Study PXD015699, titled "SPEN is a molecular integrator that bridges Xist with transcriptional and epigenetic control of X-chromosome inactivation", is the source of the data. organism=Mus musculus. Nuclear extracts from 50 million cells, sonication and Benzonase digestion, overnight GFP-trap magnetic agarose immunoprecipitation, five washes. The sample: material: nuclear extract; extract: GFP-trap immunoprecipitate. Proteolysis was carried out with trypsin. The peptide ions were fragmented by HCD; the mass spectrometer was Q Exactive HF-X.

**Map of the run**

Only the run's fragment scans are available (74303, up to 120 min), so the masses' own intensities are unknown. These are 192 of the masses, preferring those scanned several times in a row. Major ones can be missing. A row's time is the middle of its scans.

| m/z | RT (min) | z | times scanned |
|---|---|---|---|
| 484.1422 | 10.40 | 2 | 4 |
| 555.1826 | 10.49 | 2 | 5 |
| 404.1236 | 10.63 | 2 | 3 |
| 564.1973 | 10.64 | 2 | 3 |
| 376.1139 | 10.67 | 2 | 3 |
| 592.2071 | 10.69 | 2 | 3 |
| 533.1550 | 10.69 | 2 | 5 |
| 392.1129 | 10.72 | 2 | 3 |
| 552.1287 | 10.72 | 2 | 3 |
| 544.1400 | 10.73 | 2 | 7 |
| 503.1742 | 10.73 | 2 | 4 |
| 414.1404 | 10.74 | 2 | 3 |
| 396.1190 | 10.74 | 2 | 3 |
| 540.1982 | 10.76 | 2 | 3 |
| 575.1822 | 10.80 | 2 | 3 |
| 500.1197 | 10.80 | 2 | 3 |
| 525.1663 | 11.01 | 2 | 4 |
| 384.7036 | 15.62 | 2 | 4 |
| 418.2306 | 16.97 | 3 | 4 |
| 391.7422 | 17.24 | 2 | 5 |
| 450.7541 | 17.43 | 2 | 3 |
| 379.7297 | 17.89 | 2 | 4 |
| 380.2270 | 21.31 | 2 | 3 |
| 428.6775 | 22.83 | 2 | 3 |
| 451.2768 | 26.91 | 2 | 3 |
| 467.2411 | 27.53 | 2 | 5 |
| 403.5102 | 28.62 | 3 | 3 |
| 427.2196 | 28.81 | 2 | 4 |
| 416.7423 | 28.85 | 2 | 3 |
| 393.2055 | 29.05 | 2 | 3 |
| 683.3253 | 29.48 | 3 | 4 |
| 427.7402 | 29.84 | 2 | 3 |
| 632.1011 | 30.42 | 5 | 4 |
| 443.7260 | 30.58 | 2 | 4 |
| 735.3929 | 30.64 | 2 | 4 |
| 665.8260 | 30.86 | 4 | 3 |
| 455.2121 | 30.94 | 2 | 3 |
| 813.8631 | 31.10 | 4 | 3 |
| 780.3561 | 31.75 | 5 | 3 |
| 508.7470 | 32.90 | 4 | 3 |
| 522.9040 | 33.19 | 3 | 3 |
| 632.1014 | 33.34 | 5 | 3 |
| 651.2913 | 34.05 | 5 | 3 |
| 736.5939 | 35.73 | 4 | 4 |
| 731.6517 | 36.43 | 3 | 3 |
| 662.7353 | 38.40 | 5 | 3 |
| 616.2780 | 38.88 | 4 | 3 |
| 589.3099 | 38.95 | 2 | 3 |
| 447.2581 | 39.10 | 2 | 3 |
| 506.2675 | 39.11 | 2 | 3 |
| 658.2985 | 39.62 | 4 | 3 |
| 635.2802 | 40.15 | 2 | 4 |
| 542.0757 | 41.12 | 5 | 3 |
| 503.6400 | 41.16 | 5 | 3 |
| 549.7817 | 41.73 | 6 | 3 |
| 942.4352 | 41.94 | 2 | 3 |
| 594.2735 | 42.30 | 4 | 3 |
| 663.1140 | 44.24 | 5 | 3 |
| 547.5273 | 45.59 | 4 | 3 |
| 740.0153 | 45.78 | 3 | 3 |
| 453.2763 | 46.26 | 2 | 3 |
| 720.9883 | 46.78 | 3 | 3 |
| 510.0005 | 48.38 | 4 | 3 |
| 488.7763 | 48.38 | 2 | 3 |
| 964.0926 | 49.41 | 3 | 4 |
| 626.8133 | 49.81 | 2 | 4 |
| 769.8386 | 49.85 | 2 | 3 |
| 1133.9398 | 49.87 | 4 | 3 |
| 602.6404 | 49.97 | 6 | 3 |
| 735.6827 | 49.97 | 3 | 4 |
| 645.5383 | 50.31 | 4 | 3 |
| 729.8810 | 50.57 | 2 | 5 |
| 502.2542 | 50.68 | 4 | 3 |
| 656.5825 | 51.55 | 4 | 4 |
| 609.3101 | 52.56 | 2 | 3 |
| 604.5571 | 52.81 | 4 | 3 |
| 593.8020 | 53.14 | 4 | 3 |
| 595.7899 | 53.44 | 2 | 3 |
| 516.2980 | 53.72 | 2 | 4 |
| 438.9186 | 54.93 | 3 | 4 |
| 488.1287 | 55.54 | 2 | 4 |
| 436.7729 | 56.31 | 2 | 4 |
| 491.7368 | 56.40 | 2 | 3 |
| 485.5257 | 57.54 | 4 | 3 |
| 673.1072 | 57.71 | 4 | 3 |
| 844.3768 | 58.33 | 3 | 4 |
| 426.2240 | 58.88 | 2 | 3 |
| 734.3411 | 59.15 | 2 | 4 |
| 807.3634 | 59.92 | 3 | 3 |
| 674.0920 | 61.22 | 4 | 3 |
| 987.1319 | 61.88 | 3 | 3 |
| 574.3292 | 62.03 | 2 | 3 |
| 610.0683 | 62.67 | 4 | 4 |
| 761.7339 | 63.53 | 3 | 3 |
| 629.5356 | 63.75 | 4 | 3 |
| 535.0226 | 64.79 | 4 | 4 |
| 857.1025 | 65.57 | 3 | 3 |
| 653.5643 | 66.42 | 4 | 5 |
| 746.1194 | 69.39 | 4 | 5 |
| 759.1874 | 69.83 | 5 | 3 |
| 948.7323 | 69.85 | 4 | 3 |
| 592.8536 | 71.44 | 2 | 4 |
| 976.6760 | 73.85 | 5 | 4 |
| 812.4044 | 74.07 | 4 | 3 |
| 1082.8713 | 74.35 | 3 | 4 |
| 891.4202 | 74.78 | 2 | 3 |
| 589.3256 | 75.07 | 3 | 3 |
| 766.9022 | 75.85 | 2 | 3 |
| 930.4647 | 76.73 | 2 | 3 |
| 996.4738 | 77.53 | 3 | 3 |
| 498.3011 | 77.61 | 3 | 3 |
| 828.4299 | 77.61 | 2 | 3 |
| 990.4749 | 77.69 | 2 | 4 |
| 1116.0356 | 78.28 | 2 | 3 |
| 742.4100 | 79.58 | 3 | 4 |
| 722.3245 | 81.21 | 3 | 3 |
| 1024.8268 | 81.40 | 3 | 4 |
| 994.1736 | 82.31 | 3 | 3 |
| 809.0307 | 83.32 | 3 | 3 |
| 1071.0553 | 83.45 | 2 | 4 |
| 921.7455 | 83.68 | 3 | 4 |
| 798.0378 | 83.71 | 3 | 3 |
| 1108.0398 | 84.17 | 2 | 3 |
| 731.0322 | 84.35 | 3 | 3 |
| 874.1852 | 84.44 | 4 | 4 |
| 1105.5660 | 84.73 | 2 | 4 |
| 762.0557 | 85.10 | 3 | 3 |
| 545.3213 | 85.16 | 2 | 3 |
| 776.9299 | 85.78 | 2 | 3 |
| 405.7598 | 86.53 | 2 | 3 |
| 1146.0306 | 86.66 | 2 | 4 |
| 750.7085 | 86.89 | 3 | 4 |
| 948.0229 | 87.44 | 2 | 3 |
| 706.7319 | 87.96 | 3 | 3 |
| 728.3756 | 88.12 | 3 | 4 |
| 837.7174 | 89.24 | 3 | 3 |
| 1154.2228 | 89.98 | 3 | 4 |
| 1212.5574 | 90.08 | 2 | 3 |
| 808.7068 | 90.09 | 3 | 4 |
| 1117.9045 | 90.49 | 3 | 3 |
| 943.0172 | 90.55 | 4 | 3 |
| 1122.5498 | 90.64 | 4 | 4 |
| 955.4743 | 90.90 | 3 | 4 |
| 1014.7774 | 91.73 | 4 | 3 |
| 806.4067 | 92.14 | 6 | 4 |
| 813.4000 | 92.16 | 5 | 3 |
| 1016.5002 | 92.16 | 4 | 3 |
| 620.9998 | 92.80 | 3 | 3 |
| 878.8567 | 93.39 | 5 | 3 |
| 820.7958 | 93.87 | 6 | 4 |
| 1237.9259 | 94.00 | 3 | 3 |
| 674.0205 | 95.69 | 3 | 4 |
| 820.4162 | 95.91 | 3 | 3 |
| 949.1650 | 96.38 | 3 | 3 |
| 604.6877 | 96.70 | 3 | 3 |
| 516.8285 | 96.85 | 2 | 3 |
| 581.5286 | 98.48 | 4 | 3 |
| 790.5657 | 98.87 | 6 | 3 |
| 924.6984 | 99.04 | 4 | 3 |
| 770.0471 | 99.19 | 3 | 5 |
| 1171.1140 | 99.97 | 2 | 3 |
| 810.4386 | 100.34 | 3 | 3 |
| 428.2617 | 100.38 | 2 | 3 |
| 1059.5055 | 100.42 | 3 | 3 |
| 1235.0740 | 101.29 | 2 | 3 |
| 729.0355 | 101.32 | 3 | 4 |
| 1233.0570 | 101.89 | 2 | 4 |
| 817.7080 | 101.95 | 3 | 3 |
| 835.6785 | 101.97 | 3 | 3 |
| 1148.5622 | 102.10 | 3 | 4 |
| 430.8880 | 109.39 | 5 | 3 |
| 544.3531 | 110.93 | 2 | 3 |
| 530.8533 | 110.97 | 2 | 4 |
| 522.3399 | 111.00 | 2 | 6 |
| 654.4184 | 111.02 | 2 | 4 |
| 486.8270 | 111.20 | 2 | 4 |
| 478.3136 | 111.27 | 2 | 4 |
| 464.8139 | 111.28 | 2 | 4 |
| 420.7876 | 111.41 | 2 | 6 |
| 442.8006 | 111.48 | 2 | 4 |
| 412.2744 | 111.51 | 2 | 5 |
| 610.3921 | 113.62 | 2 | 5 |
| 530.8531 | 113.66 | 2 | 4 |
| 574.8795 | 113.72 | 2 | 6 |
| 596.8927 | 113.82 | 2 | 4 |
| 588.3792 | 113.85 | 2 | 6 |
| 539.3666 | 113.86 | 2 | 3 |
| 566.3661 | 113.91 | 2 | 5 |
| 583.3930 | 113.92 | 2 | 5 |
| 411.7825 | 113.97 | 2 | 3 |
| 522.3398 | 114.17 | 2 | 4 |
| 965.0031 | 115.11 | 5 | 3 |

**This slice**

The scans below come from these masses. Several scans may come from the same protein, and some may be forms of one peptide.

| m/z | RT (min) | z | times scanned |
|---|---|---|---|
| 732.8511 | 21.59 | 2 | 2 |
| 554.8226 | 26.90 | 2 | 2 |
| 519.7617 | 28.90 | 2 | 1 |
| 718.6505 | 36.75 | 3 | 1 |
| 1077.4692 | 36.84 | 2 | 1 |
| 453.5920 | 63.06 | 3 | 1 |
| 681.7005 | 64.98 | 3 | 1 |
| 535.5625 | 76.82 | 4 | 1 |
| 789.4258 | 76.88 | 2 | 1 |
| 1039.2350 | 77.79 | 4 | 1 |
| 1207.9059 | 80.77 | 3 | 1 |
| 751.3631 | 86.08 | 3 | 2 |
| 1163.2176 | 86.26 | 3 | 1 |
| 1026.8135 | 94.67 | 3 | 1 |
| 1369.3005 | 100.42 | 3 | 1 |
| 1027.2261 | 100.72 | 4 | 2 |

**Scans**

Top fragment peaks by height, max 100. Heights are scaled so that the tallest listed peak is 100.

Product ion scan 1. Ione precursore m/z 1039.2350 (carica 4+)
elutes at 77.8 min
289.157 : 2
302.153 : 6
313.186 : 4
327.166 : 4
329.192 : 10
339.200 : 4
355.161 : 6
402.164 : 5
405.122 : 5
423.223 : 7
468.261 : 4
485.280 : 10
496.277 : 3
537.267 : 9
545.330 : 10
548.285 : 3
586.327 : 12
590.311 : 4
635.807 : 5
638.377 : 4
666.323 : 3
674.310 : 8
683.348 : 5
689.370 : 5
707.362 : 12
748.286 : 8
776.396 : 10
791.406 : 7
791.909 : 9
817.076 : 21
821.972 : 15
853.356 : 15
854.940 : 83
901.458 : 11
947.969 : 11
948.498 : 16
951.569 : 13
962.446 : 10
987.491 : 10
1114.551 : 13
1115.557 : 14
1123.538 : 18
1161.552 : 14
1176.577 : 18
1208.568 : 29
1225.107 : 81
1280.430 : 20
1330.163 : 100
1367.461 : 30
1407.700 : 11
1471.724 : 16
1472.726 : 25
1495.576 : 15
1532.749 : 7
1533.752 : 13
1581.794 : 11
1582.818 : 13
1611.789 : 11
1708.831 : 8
Sequences that fit: {"WCDKSDEDDWSKPLPPSERLEQELFSGGNTGINFEK": 0.90}
Peak identities: internal SKP 313.19, b3 405.12, y3 423.22, y4 537.27, y12 2+ 635.81, y13-H2O 2+ 683.35, y6-H2O 689.37, y6 707.36, b12 2+ 748.29, y7-NH3 791.41, y22 3+ 817.08, b14 2+ 853.36, y9-NH3 962.45, y11 1123.54, y21 2+ 1176.58, y22 2+ 1225.11, b10 1280.43, y24 2+ 1330.16, b11 1367.46, b12 1495.58

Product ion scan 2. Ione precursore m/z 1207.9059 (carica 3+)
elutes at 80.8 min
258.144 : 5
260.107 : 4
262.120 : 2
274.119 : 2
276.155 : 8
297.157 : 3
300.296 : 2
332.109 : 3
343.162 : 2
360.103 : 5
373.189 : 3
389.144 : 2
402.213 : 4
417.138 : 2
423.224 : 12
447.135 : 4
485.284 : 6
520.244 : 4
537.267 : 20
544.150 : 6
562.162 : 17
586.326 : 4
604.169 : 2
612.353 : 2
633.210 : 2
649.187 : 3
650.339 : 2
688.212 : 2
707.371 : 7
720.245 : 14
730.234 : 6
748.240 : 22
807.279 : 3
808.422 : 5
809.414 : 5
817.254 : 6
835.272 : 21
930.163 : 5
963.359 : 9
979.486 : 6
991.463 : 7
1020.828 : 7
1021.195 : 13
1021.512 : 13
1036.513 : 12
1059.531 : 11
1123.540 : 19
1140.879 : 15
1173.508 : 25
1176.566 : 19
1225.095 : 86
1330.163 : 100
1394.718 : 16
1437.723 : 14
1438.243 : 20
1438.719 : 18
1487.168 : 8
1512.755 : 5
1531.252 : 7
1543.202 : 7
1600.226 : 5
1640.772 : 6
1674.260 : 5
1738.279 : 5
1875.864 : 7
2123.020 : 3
Against scan 1, the neutral mass is about 532.22 Da lighter. Recurring here: scan 1's y3, y4, y6, y11, y22 2+ and y24 2+. Shifted by that mass: scan 1's b12 to 963.36 (b8 here).
Sequences that fit: {"SDEDDWSKPLPPSERLEQELFSGGNTGINFEK": 0.99}
Peak identities: y2-H2O 258.14, internal NF 262.12, internal WS 274.12, y2 276.16, b3 332.11, internal DED 360.10, internal DWS 389.14, internal WSK 402.21, internal DDW 417.14, y3 423.22, b4 447.14, y4-NH3 520.24, y4 537.27, b5-H2O 544.15, b5 562.16, y5 650.34, y6 707.37, a6 720.25, b6-H2O 730.23, b6 748.24, a7 807.28, y7 808.42, b7-H2O 817.25, b7 835.27, b8 963.36, y9 979.49, b17 2+ 991.46, y10 1036.51, y11 1123.54, b10 1173.51, b20 2+ 1176.57, y22 2+ 1225.10, y24 2+ 1330.16, y26 2+ 1437.72, y14 1512.76, b28 2+ 1543.20, b29 2+ 1600.23, y15 1640.77, b31 2+ 1738.28

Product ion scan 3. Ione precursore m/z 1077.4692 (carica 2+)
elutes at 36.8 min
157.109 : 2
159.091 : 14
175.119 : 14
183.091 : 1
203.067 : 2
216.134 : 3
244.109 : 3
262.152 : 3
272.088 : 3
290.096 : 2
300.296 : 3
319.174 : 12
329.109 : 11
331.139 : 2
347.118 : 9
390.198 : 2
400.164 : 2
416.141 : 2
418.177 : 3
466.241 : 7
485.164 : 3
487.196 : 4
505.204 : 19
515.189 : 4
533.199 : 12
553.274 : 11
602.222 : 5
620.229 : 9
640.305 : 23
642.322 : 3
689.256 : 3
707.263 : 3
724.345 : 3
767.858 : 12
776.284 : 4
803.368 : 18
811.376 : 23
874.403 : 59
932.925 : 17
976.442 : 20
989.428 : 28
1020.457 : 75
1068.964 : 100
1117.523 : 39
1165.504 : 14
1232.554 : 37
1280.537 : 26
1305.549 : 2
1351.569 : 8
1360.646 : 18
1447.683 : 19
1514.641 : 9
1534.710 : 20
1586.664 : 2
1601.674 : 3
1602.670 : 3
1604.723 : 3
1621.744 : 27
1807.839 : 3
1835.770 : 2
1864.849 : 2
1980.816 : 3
Sequences that fit: {"DSSGWSSSKDKDAYSSFGSR": 0.99}
Peak identities: y1-H2O 157.11, imm(W) 159.09, y1 175.12, b2 203.07, internal SK 216.13, internal GW 244.11, y2 262.15, b3-H2O 272.09, b3 290.10, y3 319.17, b4-H2O 329.11, internal SGW 331.14, b4 347.12, internal SSSK 390.20, y4 466.24, a5 505.20, b5-H2O 515.19, b5 533.20, y5 553.27, b6-H2O 602.22, b6 620.23, y6 640.31, b7-H2O 689.26, b7 707.26, y13 2+ 724.35, y14 2+ 767.86, b8-H2O 776.28, y7 803.37, y15 2+ 811.38, y8 874.40, y17 2+ 932.93, y18 2+ 976.44, y9 989.43, parent-NH3 2+ 1068.96, y10 1117.52, b11 1165.50, y11 1232.55, b12 1280.54, b13 1351.57, y12 1360.65, y13 1447.68, b14 1514.64, y14 1534.71, b15 1601.67, b15 isotope 1602.67, y15-NH3 1604.72, y15 1621.74, y16 1807.84, b17 1835.77, y17 1864.85

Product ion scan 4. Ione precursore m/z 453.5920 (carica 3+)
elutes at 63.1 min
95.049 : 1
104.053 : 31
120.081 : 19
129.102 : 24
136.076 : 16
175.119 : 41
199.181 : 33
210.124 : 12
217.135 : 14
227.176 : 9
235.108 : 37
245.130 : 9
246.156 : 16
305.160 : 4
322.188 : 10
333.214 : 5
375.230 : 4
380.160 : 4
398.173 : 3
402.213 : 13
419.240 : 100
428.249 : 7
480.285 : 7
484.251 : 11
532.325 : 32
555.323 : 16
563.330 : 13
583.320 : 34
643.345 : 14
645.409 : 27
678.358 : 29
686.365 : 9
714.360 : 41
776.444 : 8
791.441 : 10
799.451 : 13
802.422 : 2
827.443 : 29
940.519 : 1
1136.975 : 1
Sequences that fit: {"ERPTVMLLPFR": 0.99}
Peak identities: imm(M) 104.05, imm(F) 120.08, y1 175.12, internal LL-CO 199.18, y3 2+ 210.12, internal ML-CO 217.14, internal LL 227.18, internal ML 245.13, y2-NH3 305.16, y2 322.19, y3-NH3 402.21, y3 419.24, b4 484.25, y4 532.33, a5 555.32, b5 583.32, y5 645.41, a6 686.37, b6 714.36, y6 776.44, a7 799.45, b7 827.44

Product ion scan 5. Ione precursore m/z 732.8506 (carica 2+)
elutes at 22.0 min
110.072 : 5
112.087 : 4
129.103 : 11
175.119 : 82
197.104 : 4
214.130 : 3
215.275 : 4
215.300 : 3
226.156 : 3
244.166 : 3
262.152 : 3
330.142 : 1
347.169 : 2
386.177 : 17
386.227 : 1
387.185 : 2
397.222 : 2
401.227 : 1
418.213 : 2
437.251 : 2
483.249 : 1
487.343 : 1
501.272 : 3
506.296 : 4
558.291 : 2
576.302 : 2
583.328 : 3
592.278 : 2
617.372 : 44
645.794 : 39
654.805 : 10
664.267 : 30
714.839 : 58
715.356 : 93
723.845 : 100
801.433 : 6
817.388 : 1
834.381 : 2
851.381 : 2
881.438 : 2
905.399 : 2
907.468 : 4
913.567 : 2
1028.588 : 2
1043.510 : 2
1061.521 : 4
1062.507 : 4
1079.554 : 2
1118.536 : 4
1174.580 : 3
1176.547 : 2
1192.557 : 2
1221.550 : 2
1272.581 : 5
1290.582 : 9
Sequences that fit: {"GRGDYDGIGGR[Methyl]GDR": 0.35}
Peak identities: imm(R-NH3) 112.09, y1 175.12, b2-NH3 197.10, b2 214.13, y3-NH3 330.14, y3 347.17, b4 386.18, y8 2+ 401.23, b13 2+ 645.79, b6 664.27, parent-H2O 2+ 723.85, y8 801.43, b8 834.38, y10-H2O 1061.52, y10-NH3 1062.51, b11 1118.54, y11-H2O 1176.55, b13-H2O 1272.58, b13 1290.58

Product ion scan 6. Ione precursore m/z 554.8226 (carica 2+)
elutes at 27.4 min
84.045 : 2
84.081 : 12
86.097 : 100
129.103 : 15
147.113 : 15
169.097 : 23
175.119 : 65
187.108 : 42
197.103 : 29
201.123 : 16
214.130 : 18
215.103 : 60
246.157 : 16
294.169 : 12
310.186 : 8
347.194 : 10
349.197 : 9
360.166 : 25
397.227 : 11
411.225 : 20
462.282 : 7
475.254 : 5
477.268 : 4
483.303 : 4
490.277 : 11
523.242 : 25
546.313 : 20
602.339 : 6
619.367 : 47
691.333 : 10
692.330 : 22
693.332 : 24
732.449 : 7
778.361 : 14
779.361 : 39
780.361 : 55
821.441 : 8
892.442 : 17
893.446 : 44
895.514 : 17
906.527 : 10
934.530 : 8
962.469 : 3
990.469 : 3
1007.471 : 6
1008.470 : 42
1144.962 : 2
Sequences that fit: {"GRYIPPHLR": 0.99}
Peak identities: imm(L/I) 86.10, y1 175.12, b2-NH3 197.10, b2 214.13, b5 2+ 294.17, y5 2+ 310.19, a3 349.20, b3-NH3 360.17, b7 2+ 411.23, a4 462.28, b4 490.28, parent-NH3 2+ 546.31, y5-NH3 602.34, y5 619.37, y6 732.45, b7 821.44, y7 895.51, a8 906.53, b8 934.53

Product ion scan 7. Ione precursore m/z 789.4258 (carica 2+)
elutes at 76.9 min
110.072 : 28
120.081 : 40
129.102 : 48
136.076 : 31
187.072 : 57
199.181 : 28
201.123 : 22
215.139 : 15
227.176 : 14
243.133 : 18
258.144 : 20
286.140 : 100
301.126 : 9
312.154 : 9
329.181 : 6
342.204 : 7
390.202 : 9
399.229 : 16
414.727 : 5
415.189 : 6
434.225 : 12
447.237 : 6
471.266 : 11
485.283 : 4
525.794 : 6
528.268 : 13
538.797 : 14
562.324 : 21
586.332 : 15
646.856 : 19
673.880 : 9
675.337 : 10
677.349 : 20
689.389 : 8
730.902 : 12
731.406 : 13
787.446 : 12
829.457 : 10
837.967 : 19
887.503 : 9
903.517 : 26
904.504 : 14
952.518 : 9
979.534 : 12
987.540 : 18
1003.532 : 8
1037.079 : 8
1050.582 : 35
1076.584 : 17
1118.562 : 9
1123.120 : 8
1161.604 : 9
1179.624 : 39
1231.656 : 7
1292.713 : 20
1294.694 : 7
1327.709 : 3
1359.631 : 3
Sequences that fit: {"DAVIEFLLDKSAEK": 0.99}
Peak identities: imm(F) 120.08, y1-H2O 129.10, b2 187.07, internal LL-CO 199.18, internal IE-CO 215.14, internal LL 227.18, internal IE 243.13, a3 258.14, b3 286.14, y3-H2O 329.18, internal VIE 342.20, internal IEF 390.20, b4 399.23, y4 434.23, y9 2+ 525.79, b5 528.27, y5 562.32, y11 2+ 646.86, b6 675.34, y6 677.35, y8 903.52, y9 1050.58, y10-H2O 1161.60, y10 1179.62, b11 1231.66, y11 1292.71

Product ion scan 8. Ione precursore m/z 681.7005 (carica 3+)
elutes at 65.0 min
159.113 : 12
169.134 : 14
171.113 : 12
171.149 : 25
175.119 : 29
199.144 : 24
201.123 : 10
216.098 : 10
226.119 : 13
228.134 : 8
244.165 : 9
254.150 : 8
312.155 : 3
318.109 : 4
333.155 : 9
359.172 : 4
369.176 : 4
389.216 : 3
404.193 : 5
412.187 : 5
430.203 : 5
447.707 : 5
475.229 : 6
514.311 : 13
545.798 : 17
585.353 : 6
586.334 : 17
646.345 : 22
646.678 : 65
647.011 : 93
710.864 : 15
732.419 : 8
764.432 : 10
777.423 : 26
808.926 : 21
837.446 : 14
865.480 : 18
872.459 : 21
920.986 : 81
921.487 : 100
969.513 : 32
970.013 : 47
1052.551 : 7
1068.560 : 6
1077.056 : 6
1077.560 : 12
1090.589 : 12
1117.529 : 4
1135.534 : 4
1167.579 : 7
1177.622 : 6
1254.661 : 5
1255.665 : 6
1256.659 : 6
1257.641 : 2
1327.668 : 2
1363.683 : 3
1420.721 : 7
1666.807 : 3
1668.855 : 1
Sequences that fit: {"VVVEPVGPVDFQPETFRK": 0.90}
Peak identities: a2 171.15, b2 199.14, y6 2+ 389.22, y12 2+ 710.86, y6 777.42, y14 2+ 808.93, y8 1052.55, y9 1167.58, y12 1420.72

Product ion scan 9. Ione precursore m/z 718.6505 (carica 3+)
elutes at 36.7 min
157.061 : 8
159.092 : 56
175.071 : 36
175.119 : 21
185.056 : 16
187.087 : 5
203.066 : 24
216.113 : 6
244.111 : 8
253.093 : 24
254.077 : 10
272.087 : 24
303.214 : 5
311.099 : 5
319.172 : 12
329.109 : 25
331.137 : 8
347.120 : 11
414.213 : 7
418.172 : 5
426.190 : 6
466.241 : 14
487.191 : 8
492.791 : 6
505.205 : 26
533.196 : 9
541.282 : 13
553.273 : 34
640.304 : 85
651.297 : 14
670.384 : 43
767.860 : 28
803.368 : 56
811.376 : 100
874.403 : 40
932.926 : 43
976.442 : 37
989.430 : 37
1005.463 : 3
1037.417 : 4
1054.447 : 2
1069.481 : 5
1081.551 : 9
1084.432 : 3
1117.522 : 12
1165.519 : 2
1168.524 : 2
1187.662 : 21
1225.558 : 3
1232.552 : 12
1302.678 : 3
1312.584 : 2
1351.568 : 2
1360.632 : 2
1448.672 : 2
The same neutral mass as scan 3, at another charge and at about the same time. The peaks in common include that scan's y8, y9, y10, y11, y14 2+, y15 2+, y17 2+ and y18 2+.
Sequences that fit: {"DSSGWSSSKDKDAYSSFGSR": 0.99}
Peak identities: imm(W) 159.09, a2 175.07, y1 175.12, b2-H2O 185.06, b2 203.07, b3-H2O 272.09, y3 319.17, b4-H2O 329.11, internal SGW 331.14, b4 347.12, internal SSGW 418.17, y4 466.24, a5 505.21, b5 533.20, y5 553.27, y6 640.30, y18 3+ 651.30, y14 2+ 767.86, y7 803.37, y15 2+ 811.38, y8 874.40, y17 2+ 932.93, y18 2+ 976.44, y9 989.43, b10 1037.42, y10 1117.52, b11 1165.52, y11 1232.55, b13 1351.57

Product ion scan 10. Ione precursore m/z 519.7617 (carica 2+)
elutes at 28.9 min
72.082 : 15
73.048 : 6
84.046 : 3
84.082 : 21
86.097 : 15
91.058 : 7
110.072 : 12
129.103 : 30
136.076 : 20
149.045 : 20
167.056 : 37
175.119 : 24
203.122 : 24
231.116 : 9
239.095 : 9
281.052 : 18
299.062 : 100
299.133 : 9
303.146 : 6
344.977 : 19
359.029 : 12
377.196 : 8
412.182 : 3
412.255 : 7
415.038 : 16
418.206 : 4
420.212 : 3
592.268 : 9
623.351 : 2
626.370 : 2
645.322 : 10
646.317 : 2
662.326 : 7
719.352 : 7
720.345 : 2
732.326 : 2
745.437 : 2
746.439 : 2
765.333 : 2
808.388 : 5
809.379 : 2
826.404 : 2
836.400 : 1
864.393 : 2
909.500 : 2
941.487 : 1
Sequences that fit: {"YRGIGDCVR": 0.99}
Peak identities: imm(V) 72.08, imm(L/I) 86.10, imm(Y) 136.08, y1 175.12, b2-NH3 303.15, b3 377.20, b6 662.33, y7 719.35, b7 765.33, b8 864.39

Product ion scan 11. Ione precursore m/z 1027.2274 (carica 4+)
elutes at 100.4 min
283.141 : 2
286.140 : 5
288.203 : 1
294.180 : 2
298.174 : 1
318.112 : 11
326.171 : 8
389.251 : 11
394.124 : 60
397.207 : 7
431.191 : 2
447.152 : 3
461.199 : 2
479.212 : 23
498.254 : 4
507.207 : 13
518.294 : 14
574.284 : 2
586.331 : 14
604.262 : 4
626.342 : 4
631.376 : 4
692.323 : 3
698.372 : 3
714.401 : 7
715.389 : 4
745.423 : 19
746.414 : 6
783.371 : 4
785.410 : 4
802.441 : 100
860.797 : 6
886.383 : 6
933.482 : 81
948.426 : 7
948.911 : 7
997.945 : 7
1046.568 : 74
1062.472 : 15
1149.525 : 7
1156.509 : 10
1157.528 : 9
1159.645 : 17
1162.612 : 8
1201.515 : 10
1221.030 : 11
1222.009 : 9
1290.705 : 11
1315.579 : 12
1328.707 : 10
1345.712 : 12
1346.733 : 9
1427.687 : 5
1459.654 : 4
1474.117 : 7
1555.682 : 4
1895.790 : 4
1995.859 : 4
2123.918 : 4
Sequences that fit: {"YDDIPVEATGNNCPPHIESFSDVEMGEIIMGNIELTR": 0.90}
Peak identities: internal EMG 318.11, internal DIP 326.17, y3 389.25, b3 394.12, internal PVEA 397.21, internal EMGE 447.15, a4 479.21, internal PVEAT 498.25, b4 507.21, y4 518.29, b5 604.26, y5 631.38, y6 745.42, y7-NH3 785.41, y7 802.44, y8 933.48, y9 1046.57, y10 1159.65, b22 2+ 1201.52, b24 2+ 1315.58, y12 1345.71, b27 2+ 1474.12

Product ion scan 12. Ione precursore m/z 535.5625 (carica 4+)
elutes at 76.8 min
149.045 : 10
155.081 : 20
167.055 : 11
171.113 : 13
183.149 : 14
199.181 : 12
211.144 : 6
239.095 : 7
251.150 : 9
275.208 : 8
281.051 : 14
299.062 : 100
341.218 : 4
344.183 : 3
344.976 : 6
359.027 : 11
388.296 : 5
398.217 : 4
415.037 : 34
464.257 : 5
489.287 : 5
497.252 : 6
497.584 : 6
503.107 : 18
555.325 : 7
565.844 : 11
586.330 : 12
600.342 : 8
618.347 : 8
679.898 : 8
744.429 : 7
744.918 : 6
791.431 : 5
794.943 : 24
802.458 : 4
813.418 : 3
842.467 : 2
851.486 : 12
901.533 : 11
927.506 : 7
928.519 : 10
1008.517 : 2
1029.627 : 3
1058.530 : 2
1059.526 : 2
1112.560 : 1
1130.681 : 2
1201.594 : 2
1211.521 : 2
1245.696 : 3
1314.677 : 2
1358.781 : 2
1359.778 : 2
Sequences that fit: {"GLIGPLTELDTKDVDALLKK": 0.99}
Peak identities: b2 171.11, y2 275.21, b4 341.22, internal LTE 344.18, y3 388.30, y10 2+ 565.84, y16 3+ 600.34, y12 2+ 679.90, y13 2+ 744.43, y14 2+ 794.94, y15-H2O 2+ 842.47, y15 2+ 851.49, y8 901.53, y17 2+ 928.52, y9 1029.63, y10 1130.68, y11 1245.70, y12 1358.78, y12 isotope 1359.78

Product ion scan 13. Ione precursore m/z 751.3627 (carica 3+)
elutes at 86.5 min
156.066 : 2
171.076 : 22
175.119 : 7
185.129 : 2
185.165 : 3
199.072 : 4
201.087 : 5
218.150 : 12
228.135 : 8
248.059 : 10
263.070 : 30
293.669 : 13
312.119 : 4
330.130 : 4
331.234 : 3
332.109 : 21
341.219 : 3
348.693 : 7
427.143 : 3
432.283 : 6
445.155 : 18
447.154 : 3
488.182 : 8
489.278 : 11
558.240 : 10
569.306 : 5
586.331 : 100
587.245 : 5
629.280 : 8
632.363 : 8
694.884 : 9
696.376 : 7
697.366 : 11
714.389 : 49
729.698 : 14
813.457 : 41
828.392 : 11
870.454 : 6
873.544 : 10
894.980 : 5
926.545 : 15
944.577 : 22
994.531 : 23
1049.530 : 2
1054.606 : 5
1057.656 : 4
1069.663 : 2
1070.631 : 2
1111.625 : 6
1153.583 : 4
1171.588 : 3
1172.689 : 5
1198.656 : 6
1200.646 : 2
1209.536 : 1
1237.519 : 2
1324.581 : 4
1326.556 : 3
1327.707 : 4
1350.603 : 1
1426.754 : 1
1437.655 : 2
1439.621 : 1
Sequences that fit: unidentified

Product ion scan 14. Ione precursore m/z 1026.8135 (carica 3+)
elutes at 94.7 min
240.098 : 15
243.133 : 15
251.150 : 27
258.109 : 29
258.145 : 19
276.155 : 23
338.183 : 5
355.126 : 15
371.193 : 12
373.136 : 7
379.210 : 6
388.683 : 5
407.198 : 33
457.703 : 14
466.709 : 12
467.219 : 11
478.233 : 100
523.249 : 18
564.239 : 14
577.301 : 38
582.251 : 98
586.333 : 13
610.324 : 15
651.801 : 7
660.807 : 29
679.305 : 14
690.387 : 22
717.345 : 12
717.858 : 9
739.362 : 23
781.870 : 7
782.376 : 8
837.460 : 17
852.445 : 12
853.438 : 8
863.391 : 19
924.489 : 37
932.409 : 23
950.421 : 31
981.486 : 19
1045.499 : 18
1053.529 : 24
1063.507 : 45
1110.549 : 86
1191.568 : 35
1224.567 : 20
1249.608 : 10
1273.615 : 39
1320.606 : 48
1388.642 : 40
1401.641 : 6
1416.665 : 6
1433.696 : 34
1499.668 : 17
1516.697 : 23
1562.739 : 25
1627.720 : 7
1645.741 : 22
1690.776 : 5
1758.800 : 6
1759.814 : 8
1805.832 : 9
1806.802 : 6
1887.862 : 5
Sequences that fit: {"HLSEDPPSSLQELEQDYGESFLVAMEK": 0.99}
Peak identities: internal QE-H2O 240.10, internal EL 243.13, b2 251.15, internal QE 258.11, y2-H2O 258.15, y2 276.16, b3 338.18, internal EQD-H2O 355.13, internal LQE 371.19, internal EQD 373.14, b7 2+ 388.68, y3 407.20, b9-H2O 2+ 466.71, y4 478.23, b10-H2O 2+ 523.25, b5-H2O 564.24, y5 577.30, b5 582.25, internal PPSSLQ 610.32, b12-H2O 2+ 651.80, b12 2+ 660.81, b6 679.31, y6 690.39, b13 2+ 717.35, b14 2+ 781.87, b14 2+ isotope 782.38, y7 837.46, b8 863.39, y8 924.49, b9-H2O 932.41, b9 950.42, b10-H2O 1045.50, y9 1053.53, b10 1063.51, y10 1110.55, b11 1191.57, y11 1273.62, b12 1320.61, y12 1388.64, b13-NH3 1416.67, b13 1433.70, y13-NH3 1499.67, y13 1516.70, b14 1562.74, y14-H2O 1627.72, y14 1645.74, b15 1690.78, b16 1805.83, y16 1887.86

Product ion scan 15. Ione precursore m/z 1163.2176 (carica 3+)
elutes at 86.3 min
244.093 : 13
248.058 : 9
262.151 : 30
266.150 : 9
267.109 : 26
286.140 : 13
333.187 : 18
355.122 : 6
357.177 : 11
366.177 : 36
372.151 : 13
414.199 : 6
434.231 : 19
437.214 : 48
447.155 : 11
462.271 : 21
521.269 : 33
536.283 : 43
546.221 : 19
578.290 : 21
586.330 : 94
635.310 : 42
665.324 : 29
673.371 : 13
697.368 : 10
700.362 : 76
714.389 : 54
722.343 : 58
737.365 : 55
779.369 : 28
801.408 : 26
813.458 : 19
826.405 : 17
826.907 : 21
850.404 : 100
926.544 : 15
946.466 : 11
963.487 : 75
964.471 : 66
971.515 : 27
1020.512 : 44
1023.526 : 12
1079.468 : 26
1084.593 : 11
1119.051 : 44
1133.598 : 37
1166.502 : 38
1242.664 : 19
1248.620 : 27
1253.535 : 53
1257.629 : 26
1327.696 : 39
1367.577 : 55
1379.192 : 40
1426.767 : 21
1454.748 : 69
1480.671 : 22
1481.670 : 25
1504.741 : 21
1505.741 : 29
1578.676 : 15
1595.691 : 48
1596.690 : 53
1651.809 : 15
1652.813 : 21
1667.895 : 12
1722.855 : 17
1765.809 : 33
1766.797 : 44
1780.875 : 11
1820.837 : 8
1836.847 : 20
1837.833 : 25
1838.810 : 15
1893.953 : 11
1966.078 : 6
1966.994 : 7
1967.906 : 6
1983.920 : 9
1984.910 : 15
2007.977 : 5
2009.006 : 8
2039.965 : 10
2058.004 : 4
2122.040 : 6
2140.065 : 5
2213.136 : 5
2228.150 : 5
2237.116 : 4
Sequences that fit: {"[Acetyl]-SHVAVENALGLDQQFAGLDLNSSDNQSGGSTASR": 0.99}
Peak identities: internal EN 244.09, y2 262.15, b2 267.11, internal GLD 286.14, y3 333.19, internal LDQ 357.18, b3 366.18, internal DQQ 372.15, internal AVEN 414.20, y4 434.23, b4 437.21, y5 521.27, b5 536.28, y6 578.29, y7 635.31, b6 665.32, y8 722.34, b7 779.37, b15 2+ 826.41, b15 2+ isotope 826.91, b8 850.40, b9-NH3 946.47, b9 963.49, b10 1020.51, y11 1079.47, b11 1133.60, y12 1166.50, b12 1248.62, y13 1253.54, y14 1367.58, y15 1480.67, y15 isotope 1481.67, b14 1504.74, b14 isotope 1505.74, y16-NH3 1578.68, y16 1595.69, y16 isotope 1596.69, b15 1651.81, b15 isotope 1652.81, b16 1722.86, y18 1765.81, y19 1836.85, y20 1983.92, y20 isotope 1984.91, b19 2007.98

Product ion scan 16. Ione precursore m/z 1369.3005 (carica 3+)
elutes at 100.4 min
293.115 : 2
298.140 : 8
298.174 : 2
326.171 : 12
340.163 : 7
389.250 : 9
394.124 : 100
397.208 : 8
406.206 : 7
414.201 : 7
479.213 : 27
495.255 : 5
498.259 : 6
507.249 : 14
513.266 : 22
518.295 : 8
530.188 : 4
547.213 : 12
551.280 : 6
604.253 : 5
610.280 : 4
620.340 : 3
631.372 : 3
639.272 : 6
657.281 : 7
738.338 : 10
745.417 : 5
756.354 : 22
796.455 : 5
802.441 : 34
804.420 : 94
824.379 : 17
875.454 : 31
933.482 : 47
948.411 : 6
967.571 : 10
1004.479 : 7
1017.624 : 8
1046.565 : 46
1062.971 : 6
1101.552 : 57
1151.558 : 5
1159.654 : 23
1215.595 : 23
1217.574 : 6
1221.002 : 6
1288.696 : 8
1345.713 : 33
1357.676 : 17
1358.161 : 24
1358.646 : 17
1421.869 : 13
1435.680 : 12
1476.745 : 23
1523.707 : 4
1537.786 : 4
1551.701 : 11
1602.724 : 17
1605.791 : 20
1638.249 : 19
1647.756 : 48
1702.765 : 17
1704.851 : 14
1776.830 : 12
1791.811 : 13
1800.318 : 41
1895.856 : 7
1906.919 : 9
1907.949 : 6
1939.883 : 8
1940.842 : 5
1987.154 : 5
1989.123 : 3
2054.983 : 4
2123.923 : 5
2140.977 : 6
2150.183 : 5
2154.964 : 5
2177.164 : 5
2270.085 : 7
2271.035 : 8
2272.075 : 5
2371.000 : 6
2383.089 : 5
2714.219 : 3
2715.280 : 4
The same neutral mass as scan 11, at another charge and at about the same time. Shared peaks include scan 11's y4, y5, y6, y7, y8, y9, y10 and y12.
Sequences that fit: {"YDDIPVEATGNNCPPHIESFSDVEMGEIIMGNIELTR": 0.99}
Peak identities: internal DIP 326.17, y3 389.25, b3 394.12, internal PVEA 397.21, internal GNIE 414.20, internal PVEAT 498.26, y4 518.30, b5 604.25, y5 631.37, y6 745.42, y7 802.44, y8 933.48, y9 1046.57, y10 1159.65, y11 1288.70, y12 1345.71, y24 2+ 1357.68, y13 1476.75, y28 2+ 1551.70, y14 1605.79, y15 1704.85, y33-NH3 2+ 1791.81, y33 2+ 1800.32, y17 1906.92, y20 2270.09

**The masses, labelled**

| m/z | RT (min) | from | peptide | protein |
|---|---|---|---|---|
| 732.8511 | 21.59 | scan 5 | GRGDYDGIGGR[Methyl]GDR (only a guess) | Ddx3x, if the peptide is right |
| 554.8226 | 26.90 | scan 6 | GRYIPPHLR | Ddx3x (or a close relative) |
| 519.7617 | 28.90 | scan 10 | YRGIGDCVR | Slc25a1 |
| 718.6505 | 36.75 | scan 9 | DSSGWSSSKDKDAYSSFGSR | Ddx3x |
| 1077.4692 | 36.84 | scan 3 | DSSGWSSSKDKDAYSSFGSR | Ddx3x |
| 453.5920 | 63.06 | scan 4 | ERPTVMLLPFR | Tinf2 |
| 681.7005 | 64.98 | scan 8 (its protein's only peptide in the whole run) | VVVEPVGPVDFQPETFRK | Mrpl37 (rests on one peptide) |
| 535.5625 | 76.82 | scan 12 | GLIGPLTELDTKDVDALLKK | Tada3 |
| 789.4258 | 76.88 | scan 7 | DAVIEFLLDKSAEK | Rtf2 |
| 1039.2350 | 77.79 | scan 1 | WCDKSDEDDWSKPLPPSERLEQELFSGGNTGINFEK | Ddx3x |
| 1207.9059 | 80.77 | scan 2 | SDEDDWSKPLPPSERLEQELFSGGNTGINFEK | Ddx3x (or a close relative) |
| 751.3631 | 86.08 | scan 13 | unknown | - |
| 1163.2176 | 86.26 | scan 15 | [Acetyl]-SHVAVENALGLDQQFAGLDLNSSDNQSGGSTASR | a variant or close relative of Ddx3x |
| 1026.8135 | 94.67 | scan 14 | HLSEDPPSSLQELEQDYGESFLVAMEK | Tinf2 |
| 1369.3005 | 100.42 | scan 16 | YDDIPVEATGNNCPPHIESFSDVEMGEIIMGNIELTR | Ddx3x (or a close relative) |
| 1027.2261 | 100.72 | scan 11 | YDDIPVEATGNNCPPHIESFSDVEMGEIIMGNIELTR | Ddx3x (or a close relative) |

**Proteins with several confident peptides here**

- Scans 1, 2, 3, 6, 9, 11, 15 and 16: 6 peptides of ATP-dependent RNA helicase DDX3X (Ddx3x, Q62167) or of its close relatives. Scan 5 may belong here too.
- Scans 4 and 14: 2 peptides of TERF1-interacting nuclear factor 2 (Tinf2, Q9QXG9). These scans cover residues 113-139 and 268-278 of its 341 residues.